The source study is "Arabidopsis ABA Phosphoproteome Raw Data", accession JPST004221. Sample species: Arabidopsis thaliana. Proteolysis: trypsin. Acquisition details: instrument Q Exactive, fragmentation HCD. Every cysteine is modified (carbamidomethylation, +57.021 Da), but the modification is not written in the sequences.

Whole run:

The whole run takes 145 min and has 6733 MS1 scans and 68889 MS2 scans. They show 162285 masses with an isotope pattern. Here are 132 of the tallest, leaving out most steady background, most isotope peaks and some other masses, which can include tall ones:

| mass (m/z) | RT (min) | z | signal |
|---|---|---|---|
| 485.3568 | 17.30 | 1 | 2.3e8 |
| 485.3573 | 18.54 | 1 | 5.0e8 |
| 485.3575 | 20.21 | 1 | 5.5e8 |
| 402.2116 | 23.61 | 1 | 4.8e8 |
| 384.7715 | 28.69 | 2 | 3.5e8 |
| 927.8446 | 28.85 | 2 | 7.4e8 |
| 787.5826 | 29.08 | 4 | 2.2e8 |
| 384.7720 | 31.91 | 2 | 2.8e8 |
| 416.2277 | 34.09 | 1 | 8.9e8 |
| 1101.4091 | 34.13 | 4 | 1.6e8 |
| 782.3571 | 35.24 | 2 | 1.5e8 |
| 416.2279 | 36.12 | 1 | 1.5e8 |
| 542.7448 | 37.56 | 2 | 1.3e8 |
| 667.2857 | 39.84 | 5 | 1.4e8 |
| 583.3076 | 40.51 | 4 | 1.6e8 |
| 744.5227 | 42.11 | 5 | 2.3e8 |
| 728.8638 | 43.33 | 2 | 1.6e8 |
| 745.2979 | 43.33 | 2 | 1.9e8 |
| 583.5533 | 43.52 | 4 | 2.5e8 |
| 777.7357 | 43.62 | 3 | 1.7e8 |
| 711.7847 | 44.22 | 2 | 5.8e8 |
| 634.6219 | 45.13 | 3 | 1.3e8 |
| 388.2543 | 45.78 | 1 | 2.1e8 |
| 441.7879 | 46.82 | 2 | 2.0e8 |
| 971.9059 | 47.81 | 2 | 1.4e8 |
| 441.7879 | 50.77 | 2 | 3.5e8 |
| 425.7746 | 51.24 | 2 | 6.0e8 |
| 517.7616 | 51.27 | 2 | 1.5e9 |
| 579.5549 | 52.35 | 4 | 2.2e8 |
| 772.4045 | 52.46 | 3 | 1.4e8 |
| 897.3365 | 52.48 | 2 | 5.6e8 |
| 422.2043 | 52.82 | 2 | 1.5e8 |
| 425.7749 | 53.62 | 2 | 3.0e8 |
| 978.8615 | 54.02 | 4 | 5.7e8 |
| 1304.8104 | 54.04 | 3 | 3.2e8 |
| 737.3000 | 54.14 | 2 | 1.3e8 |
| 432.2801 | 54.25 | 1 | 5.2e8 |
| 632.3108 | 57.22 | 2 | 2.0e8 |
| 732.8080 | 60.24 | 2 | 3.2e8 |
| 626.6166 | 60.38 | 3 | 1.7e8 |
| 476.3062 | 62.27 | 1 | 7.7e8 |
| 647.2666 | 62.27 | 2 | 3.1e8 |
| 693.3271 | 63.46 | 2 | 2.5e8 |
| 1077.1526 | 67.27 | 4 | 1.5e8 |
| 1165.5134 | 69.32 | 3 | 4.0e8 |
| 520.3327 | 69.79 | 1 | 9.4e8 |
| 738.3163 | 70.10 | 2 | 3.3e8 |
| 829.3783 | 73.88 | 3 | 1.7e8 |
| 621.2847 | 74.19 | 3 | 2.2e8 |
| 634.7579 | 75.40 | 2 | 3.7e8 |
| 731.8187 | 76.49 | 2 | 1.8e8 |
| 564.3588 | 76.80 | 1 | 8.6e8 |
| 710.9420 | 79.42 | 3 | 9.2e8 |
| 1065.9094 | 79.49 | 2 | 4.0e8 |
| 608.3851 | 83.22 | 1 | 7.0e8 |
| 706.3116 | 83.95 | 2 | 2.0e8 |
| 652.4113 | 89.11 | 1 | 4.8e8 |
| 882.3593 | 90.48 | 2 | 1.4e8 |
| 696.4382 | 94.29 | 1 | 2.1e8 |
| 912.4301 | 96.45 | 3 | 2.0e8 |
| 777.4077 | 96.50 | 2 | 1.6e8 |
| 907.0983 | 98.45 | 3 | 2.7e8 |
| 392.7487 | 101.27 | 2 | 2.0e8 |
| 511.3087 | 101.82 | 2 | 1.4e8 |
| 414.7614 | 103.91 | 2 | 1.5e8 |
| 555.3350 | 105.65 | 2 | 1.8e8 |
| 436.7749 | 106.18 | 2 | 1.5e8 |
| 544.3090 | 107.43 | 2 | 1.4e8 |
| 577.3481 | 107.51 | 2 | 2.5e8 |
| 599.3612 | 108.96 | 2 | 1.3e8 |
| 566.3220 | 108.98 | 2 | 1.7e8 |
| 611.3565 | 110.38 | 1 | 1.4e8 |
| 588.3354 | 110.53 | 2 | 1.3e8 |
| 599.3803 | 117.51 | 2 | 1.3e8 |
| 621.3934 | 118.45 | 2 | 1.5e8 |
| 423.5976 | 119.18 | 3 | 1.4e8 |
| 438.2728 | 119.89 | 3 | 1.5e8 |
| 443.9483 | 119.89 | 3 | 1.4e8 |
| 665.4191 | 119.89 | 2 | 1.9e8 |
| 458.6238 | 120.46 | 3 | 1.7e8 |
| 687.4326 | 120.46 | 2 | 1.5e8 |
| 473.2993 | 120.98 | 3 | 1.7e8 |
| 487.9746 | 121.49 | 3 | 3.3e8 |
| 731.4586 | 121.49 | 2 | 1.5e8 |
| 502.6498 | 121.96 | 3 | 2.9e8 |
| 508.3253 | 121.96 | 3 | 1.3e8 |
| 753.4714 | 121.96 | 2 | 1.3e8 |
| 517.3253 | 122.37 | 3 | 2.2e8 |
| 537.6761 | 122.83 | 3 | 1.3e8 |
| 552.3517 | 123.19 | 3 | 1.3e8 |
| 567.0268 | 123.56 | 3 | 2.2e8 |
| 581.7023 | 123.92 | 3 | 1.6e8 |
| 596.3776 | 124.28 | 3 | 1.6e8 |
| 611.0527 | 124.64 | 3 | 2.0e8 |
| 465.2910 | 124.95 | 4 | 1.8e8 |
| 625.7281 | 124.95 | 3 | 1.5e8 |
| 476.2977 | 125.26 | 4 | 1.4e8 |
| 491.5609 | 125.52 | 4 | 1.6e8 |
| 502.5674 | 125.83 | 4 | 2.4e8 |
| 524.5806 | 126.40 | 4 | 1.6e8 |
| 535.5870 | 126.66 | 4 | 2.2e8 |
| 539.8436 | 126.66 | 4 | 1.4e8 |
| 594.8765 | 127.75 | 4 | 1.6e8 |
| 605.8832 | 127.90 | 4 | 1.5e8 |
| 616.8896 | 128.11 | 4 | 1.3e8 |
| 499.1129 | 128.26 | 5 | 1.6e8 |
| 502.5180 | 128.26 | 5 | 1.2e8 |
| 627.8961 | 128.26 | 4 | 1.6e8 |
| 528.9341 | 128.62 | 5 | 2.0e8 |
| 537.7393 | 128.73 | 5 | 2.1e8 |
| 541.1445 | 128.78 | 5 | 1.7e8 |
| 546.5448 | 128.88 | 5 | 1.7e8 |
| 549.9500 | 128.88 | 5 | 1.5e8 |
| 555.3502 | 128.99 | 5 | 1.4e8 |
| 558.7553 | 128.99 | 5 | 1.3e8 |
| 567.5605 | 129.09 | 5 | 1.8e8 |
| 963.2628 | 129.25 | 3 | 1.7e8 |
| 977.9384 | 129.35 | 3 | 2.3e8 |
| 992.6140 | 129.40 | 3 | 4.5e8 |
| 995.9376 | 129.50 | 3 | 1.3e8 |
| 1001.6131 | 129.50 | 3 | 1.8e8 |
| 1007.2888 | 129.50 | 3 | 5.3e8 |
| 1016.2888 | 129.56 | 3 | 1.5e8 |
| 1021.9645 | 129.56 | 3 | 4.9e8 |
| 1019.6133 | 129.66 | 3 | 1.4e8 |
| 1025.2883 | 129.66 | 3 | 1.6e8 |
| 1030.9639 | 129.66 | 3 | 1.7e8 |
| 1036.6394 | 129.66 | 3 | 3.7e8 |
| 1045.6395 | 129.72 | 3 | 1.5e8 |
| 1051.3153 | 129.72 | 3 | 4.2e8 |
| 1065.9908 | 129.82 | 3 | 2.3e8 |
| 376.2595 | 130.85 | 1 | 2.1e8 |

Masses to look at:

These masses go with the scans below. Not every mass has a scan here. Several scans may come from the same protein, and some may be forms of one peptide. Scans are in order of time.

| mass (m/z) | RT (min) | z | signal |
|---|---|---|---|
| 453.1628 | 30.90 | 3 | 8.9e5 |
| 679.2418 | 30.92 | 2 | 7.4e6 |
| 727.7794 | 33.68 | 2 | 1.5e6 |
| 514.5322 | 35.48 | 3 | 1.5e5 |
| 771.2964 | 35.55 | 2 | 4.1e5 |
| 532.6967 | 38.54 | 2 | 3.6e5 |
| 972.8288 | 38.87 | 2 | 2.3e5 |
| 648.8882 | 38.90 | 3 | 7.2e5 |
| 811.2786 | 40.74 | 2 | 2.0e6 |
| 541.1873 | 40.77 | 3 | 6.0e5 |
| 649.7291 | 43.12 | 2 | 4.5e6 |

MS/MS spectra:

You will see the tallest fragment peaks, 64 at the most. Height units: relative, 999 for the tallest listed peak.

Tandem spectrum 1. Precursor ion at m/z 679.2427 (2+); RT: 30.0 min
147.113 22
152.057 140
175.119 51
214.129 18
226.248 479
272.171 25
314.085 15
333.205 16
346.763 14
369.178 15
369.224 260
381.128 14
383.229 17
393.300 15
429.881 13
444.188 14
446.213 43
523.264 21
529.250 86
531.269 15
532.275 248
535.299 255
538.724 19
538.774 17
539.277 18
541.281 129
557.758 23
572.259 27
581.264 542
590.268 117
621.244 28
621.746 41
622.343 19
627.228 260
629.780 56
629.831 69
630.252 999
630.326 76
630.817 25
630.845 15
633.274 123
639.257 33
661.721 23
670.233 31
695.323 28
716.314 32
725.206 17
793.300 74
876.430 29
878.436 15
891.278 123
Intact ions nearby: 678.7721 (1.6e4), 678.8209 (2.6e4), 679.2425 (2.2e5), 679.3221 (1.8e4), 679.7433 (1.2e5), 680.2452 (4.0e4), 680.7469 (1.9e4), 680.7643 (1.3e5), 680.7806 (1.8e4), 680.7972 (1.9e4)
Ranking:
* GRS[+79.9663]YT[+79.9663]PS[+79.9663]PPR | 0.99
Source protein: Serine/arginine-rich SC35-like splicing factor SCL33 (SCL33, Q9SEU4) (or a close relative)
Peak annotations: 175.119 y_1 +R | 272.171 y_2 +P | 369.224 y_3 +P | 633.274 y_5 +PS[+79.9663] | 214.129 b_2 +GR | 381.128 b_3 +S[+79.9663] | 725.206 b_5 +YT[+79.9663] | 535.299 y_5-H3PO4 | 716.314 y_6-H3PO4 | 446.213 b_4-H3PO4 | 627.228 b_5-H3PO4 | 891.278 b_7-H3PO4 | 630.252 precursor-H3PO4^2 | 670.233 precursor-H2O^2

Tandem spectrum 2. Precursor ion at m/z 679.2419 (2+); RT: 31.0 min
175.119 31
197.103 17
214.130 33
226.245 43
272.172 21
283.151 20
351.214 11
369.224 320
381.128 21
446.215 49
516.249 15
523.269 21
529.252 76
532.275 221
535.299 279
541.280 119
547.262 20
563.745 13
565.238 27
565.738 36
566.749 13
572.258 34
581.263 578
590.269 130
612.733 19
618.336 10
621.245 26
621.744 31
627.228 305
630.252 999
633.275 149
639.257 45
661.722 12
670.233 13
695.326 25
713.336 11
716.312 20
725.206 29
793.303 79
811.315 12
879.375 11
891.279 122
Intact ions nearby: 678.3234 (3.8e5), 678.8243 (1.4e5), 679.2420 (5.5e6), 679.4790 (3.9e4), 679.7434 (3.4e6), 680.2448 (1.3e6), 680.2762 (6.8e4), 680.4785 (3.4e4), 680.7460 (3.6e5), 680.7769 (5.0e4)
Same precursor as scan 1. Recurring here: scan 1's b_2, b_3, b_5, y_1, y_2, y_3 and y_5.
Ranking:
* GRS[+79.9663]YT[+79.9663]PS[+79.9663]PPR | 0.99
Source protein: Serine/arginine-rich SC35-like splicing factor SCL33 (SCL33, Q9SEU4) (or a close relative)
Peak annotations: 175.119 y_1 +R | 272.172 y_2 +P | 369.224 y_3 +P | 633.275 y_5 +PS[+79.9663] | 214.130 b_2 +GR | 381.128 b_3 +S[+79.9663] | 725.206 b_5 +YT[+79.9663] | 351.214 y_3-H2O | 535.299 y_5-H3PO4 | 716.312 y_6-H3PO4 | 879.375 y_7-H3PO4 | 197.103 b_2-NH3 | 283.151 b_3-H3PO4 | 446.215 b_4-H3PO4 | 627.228 b_5-H3PO4 | 891.279 b_7-H3PO4 | 630.252 precursor-H3PO4^2 | 670.233 precursor-H2O^2

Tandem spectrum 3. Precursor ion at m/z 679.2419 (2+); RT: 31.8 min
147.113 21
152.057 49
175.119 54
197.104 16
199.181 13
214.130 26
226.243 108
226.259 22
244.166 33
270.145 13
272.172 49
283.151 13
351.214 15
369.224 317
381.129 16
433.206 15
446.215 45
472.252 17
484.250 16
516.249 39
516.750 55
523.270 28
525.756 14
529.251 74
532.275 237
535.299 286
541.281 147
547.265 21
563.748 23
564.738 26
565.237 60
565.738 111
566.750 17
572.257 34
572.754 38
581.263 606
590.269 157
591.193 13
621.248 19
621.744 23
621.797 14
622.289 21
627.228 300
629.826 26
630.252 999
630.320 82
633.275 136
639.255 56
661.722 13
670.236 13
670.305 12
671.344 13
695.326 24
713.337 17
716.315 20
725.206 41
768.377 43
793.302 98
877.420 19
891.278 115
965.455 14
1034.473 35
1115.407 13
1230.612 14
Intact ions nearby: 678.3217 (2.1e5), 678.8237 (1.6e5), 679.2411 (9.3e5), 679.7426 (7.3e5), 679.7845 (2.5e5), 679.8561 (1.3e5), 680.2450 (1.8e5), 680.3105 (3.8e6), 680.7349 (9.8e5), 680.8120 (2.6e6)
The same precursor as scan 2. The peaks in common include scan 2's b_2, b_3, b_5, y_1, y_2, y_3 and y_5.
Ranking:
* GRS[+79.9663]YT[+79.9663]PS[+79.9663]PPR | 0.99
Source protein: Serine/arginine-rich SC35-like splicing factor SCL33 (SCL33, Q9SEU4) (or a close relative)
Peak annotations: 175.119 y_1 +R | 272.172 y_2 +P | 369.224 y_3 +P | 633.275 y_5 +PS[+79.9663] | 214.130 b_2 +GR | 381.129 b_3 +S[+79.9663] | 725.206 b_5 +YT[+79.9663] | 351.214 y_3-H2O | 535.299 y_5-H3PO4 | 716.315 y_6-H3PO4 | 197.104 b_2-NH3 | 283.151 b_3-H3PO4 | 446.215 b_4-H3PO4 | 627.228 b_5-H3PO4 | 891.278 b_7-H3PO4 | 630.252 precursor-H3PO4^2 | 670.236 precursor-H2O^2

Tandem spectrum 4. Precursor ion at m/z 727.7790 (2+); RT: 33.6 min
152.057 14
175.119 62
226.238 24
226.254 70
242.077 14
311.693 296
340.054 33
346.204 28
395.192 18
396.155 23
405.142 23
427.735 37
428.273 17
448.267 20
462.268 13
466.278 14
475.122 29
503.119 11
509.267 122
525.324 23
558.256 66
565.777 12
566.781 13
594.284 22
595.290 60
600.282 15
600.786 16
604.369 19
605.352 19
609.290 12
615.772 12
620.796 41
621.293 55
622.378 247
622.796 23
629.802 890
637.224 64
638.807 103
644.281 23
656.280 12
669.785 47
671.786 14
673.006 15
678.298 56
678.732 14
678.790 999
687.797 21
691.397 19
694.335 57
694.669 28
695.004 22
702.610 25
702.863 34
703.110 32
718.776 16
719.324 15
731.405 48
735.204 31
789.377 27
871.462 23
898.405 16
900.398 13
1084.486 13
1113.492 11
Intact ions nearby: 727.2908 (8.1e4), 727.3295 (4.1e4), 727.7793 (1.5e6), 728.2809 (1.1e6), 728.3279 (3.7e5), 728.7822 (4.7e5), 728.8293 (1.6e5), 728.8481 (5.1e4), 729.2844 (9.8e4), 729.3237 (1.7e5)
Ranking:
* S[+79.9663]GDYYS[+79.9663]PPPRR | 0.99
Source protein: Serine/arginine-rich SC35-like splicing factor SCL33 (SCL33, Q9SEU4)
Peak annotations: 175.119 y_1 +R | 428.273 y_3 +PR | 525.324 y_4 +P | 622.378 y_5 +P | 311.693 y_5^2 | 789.377 y_6 +S[+79.9663] | 395.192 y_6^2 | 558.256 y_8^2 +YY | 615.772 y_9^2 +D | 644.281 y_10^2 +G | 340.054 b_3 +S[+79.9663]GD | 503.119 b_4 +Y | 605.352 y_5-NH3 | 691.397 y_6-H3PO4 | 346.204 y_6-H3PO4^2 | 427.735 y_7-H3PO4^2 | 509.267 y_8-H3PO4^2 | 566.781 y_9-H3PO4^2 | 595.290 y_10-H3PO4^2 | 242.077 b_3-H3PO4 | 405.142 b_4-H3PO4 | 735.204 b_6-H3PO4 | 475.122 a_4 | 678.790 precursor-H3PO4^2 | 718.776 precursor-H2O^2 | 448.267 internal PPPR

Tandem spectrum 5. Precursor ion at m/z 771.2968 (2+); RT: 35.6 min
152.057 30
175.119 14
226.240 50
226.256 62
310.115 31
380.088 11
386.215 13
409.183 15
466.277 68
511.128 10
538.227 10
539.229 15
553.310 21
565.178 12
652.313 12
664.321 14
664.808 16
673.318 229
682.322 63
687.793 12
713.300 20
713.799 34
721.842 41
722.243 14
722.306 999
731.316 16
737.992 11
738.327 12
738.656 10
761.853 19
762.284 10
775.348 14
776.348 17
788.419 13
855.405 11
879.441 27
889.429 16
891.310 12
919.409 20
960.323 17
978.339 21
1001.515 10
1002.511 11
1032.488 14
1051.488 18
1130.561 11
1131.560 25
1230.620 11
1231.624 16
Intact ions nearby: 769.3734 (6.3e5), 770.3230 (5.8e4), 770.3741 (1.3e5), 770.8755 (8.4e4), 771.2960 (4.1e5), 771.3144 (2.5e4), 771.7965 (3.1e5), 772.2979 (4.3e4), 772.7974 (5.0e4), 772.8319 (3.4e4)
Ranking:
* S[+79.9663]RS[+79.9663]GDYYSPPPR | 0.99
Source protein: Serine/arginine-rich SC35-like splicing factor SCL33 (SCL33, Q9SEU4)
Peak annotations: 175.119 y_1 +R | 466.277 y_4 +PPP | 553.310 y_5 +S | 879.441 y_7 +YY | 1051.488 y_9 +GD | 687.793 y_11^2 +RS[+79.9663] | 565.178 b_5-H3PO4 | 891.310 b_7-H3PO4 | 978.339 b_8-H3PO4 | 722.306 precursor-H3PO4^2 | 762.284 precursor-H2O^2

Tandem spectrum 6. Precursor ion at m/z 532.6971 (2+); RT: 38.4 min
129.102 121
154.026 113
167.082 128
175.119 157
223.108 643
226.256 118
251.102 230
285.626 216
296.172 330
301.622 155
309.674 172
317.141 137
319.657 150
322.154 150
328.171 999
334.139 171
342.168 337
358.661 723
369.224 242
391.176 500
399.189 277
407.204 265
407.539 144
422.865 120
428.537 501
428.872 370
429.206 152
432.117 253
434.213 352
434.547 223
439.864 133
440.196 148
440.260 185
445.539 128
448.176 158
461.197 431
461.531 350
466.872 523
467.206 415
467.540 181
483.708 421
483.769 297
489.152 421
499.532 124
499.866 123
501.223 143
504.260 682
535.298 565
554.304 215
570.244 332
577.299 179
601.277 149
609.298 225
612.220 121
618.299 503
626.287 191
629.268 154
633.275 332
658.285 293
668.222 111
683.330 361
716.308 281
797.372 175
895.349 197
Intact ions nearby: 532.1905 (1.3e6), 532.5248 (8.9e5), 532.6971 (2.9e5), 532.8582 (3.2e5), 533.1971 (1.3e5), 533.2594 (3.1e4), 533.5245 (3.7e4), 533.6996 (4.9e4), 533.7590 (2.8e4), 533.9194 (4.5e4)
Relative to scan 2, this peptide measures about 293.09 Da lighter. The peaks in common include scan 2's y_1, y_3 and y_5. Moved by the same mass: that scan's b_5 to 432.117 (b_3 here).
Ranking:
* SYT[+79.9663]PS[+79.9663]PPR | 0.99
Source protein: Serine/arginine-rich SC35-like splicing factor SCL33 (SCL33, Q9SEU4) (or a close relative)
Peak annotations: 175.119 y_1 +R | 369.224 y_3 +PP | 633.275 y_5 +PS[+79.9663] | 317.141 y_5^2 | 251.102 b_2 +SY | 432.117 b_3 +T[+79.9663] | 535.298 y_5-H3PO4 | 716.308 y_6-H3PO4 | 358.661 y_6-H3PO4^2 | 440.196 y_7-H3PO4^2 | 334.139 b_3-H3PO4 | 223.108 a_2 | 483.708 precursor-H3PO4^2

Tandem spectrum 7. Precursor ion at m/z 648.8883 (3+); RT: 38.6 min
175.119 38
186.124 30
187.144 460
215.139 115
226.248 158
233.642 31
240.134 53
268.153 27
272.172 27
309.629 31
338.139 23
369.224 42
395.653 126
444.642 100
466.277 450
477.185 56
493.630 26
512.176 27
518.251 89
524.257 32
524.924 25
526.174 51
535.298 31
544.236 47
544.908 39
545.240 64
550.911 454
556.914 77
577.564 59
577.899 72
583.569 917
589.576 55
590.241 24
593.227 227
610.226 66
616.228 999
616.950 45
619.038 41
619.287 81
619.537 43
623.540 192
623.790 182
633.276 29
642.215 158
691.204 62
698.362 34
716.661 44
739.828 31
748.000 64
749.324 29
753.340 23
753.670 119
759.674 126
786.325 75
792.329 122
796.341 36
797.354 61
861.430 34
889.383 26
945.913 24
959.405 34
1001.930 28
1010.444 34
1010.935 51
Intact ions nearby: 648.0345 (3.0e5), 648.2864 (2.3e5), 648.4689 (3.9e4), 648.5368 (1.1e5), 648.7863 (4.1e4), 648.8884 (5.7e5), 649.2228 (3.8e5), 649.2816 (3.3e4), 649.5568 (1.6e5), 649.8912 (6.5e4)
Ranking:
* S[+79.9663]RS[+79.9663]RS[+79.9663]GDYYS[+79.9663]PPPR | 0.95
Source protein: Serine/arginine-rich SC35-like splicing factor SCL33 (SCL33, Q9SEU4)
Peak annotations: 175.119 y_1 +R | 272.172 y_2 +P | 369.224 y_3 +P | 466.277 y_4 +P | 233.642 y_4^2 | 633.276 y_5 +S[+79.9663] | 796.341 y_6 +Y | 959.405 y_7 +Y | 493.630 b_7^2 | 535.298 y_5-H3PO4 | 268.153 y_5-H3PO4^2 | 698.362 y_6-H3PO4 | 861.430 y_7-H3PO4 | 444.642 b_7-H3PO4^2 | 526.174 b_8-H3PO4^2 | 691.204 b_10-H3PO4^2 | 616.228 precursor-H3PO4^3

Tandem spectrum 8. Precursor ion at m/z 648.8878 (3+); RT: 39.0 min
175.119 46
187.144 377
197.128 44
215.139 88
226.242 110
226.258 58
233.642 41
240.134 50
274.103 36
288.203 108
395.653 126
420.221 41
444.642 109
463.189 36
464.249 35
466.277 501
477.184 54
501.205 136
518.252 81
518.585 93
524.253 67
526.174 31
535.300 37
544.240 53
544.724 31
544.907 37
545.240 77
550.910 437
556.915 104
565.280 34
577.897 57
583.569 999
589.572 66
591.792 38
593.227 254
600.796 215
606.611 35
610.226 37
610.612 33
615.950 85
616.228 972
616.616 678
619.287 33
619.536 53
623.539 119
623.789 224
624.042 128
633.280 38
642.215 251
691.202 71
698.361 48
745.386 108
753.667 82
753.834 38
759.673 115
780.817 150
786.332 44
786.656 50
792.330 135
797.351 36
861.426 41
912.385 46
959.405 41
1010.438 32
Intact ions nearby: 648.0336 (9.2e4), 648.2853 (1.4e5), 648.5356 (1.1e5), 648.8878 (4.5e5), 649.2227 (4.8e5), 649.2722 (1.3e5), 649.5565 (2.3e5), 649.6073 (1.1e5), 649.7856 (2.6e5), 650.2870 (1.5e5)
Same precursor as scan 7 and at about the same time. Shared peaks include that scan's y_1, y_4, y_4^2, y_5 and y_7.
Ranking:
* S[+79.9663]RS[+79.9663]RS[+79.9663]GDYYS[+79.9663]PPPR | 0.85
Source protein: Serine/arginine-rich SC35-like splicing factor SCL33 (SCL33, Q9SEU4)
Peak annotations: 175.119 y_1 +R | 466.277 y_4 +PPP | 233.642 y_4^2 | 633.280 y_5 +S[+79.9663] | 959.405 y_7 +YY | 593.227 y_13^3 | 535.300 y_5-H3PO4 | 698.361 y_6-H3PO4 | 861.426 y_7-H3PO4 | 444.642 b_7-H3PO4^2 | 526.174 b_8-H3PO4^2 | 691.202 b_10-H3PO4^2 | 616.228 precursor-H3PO4^3

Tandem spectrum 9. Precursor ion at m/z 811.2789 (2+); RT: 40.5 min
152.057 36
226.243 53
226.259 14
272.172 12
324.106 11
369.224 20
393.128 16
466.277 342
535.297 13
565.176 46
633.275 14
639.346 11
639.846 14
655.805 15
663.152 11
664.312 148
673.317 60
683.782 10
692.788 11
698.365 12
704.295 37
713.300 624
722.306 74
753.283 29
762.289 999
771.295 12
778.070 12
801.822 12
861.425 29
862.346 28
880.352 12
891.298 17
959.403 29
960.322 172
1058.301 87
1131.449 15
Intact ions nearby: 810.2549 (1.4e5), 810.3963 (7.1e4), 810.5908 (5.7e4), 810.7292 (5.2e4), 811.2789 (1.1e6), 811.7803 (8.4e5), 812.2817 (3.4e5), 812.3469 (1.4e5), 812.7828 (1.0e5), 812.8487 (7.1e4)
Against scan 5, this peptide measures about 79.96 Da heavier. Recurring here: scan 5's y_4. Moved by the same mass: scan 5's y_5 to 633.275, y_7 to 959.403, y_9 to 1131.449.
Ranking:
* S[+79.9663]RS[+79.9663]GDYYS[+79.9663]PPPR | 0.98
Source protein: Serine/arginine-rich SC35-like splicing factor SCL33 (SCL33, Q9SEU4)
Peak annotations: 272.172 y_2 +PR | 369.224 y_3 +P | 466.277 y_4 +P | 633.275 y_5 +S[+79.9663] | 959.403 y_7 +YY | 1131.449 y_9 +GD | 324.106 b_2 +S[+79.9663]R | 663.152 b_5 +S[+79.9663]GD | 535.297 y_5-H3PO4 | 698.365 y_6-H3PO4 | 861.425 y_7-H3PO4 | 393.128 b_3-H3PO4 | 565.176 b_5-H3PO4 | 891.298 b_7-H3PO4 | 1058.301 b_8-H3PO4 | 762.289 precursor-H3PO4^2

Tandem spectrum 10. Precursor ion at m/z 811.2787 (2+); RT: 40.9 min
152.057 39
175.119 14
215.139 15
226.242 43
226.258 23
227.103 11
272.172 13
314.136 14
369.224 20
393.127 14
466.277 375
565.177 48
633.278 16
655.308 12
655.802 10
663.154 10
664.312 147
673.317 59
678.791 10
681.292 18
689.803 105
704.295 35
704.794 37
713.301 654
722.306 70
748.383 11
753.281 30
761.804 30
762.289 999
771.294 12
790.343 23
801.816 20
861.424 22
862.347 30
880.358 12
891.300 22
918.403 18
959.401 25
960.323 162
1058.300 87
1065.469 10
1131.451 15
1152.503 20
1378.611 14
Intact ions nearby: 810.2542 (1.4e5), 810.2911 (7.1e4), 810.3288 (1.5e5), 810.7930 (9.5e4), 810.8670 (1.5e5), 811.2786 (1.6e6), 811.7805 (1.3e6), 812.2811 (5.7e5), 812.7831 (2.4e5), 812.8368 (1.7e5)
The same precursor as scan 9 and at about the same time. Shared peaks include that scan's b_5, y_2, y_3, y_4, y_5, y_7 and y_9.
Ranking:
* S[+79.9663]RS[+79.9663]GDYYS[+79.9663]PPPR | 0.99
Source protein: Serine/arginine-rich SC35-like splicing factor SCL33 (SCL33, Q9SEU4)
Peak annotations: 175.119 y_1 +R | 272.172 y_2 +P | 369.224 y_3 +P | 466.277 y_4 +P | 633.278 y_5 +S[+79.9663] | 959.401 y_7 +YY | 1131.451 y_9 +GD | 663.154 b_5 | 861.424 y_7-H3PO4 | 678.791 y_11-H3PO4^2 | 393.127 b_3-H3PO4 | 565.177 b_5-H3PO4 | 891.300 b_7-H3PO4 | 1058.300 b_8-H3PO4 | 762.289 precursor-H3PO4^2

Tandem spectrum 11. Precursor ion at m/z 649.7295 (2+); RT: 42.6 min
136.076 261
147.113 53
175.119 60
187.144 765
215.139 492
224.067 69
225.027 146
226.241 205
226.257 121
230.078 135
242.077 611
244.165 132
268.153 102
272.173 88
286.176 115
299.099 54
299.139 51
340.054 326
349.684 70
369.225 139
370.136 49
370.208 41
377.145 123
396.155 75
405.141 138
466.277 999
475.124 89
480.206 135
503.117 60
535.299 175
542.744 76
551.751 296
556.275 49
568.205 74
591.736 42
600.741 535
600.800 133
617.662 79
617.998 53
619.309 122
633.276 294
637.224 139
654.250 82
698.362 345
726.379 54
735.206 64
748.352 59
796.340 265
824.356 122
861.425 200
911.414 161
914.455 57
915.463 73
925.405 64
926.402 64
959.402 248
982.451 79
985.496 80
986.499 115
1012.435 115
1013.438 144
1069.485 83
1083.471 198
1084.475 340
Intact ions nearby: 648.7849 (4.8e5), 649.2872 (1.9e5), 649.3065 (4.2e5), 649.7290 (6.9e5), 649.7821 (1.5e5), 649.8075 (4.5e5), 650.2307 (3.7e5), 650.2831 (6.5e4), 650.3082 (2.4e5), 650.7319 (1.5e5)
Compared with scan 4, the neutral mass is about 156.10 Da lighter. Recurring here: scan 4's b_3, b_4 and y_1. Shifted by that mass, divided by the ion's charge: that scan's y_3 to 272.173 (y_2 here), y_4 to 369.225 (y_3 here), y_5 to 466.277 (y_4 here), y_6 to 633.276 (y_5 here), y_8^2 to 480.206 (y_7^2 here).
Ranking:
* S[+79.9663]GDYYS[+79.9663]PPPR | 0.99
Source protein: Serine/arginine-rich SC35-like splicing factor SCL33 (SCL33, Q9SEU4)
Peak annotations: 175.119 y_1 +R | 272.173 y_2 +P | 369.225 y_3 +P | 466.277 y_4 +P | 633.276 y_5 +S[+79.9663] | 796.340 y_6 +Y | 959.402 y_7 +Y | 480.206 y_7^2 | 225.027 b_2 +S[+79.9663]G | 340.054 b_3 +D | 503.117 b_4 +Y | 535.299 y_5-H3PO4 | 268.153 y_5-H3PO4^2 | 698.362 y_6-H3PO4 | 349.684 y_6-H3PO4^2 | 861.425 y_7-H3PO4 | 242.077 b_3-H3PO4 | 405.141 b_4-H3PO4 | 568.205 b_5-H3PO4 | 735.206 b_6-H3PO4 | 475.124 a_4 | 600.741 precursor-H3PO4^2 | 136.076 imm(Y)

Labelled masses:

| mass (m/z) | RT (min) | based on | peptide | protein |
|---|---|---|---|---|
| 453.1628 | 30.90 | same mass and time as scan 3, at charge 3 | GRS[+79.9663]YT[+79.9663]PS[+79.9663]PPR | SCL33 (or a close relative) |
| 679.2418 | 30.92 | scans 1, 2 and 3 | GRS[+79.9663]YT[+79.9663]PS[+79.9663]PPR | SCL33 (or a close relative) |
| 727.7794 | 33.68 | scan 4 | S[+79.9663]GDYYS[+79.9663]PPPRR | SCL33 |
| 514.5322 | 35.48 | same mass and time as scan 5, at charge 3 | S[+79.9663]RS[+79.9663]GDYYSPPPR | SCL33 |
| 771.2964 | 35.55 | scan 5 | S[+79.9663]RS[+79.9663]GDYYSPPPR | SCL33 |
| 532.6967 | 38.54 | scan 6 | SYT[+79.9663]PS[+79.9663]PPR | SCL33 (or a close relative) |
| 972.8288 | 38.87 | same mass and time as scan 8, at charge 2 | S[+79.9663]RS[+79.9663]RS[+79.9663]GDYYS[+79.9663]PPPR | SCL33 |
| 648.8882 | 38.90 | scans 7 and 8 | S[+79.9663]RS[+79.9663]RS[+79.9663]GDYYS[+79.9663]PPPR | SCL33 |
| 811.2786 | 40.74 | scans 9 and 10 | S[+79.9663]RS[+79.9663]GDYYS[+79.9663]PPPR | SCL33 |
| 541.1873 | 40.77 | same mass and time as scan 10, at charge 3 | S[+79.9663]RS[+79.9663]GDYYS[+79.9663]PPPR | SCL33 |
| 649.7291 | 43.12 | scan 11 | S[+79.9663]GDYYS[+79.9663]PPPR | SCL33 |

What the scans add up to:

- Scans 1, 2, 3, 4, 5, 6, 7, 8, 9, 10 and 11: 6 peptides of Serine/arginine-rich SC35-like splicing factor SCL33 (SCL33, Q9SEU4). These scans cover residues 3-12 and 156-170 of its 287 residues. 2 of the peptides could also come from a close relative.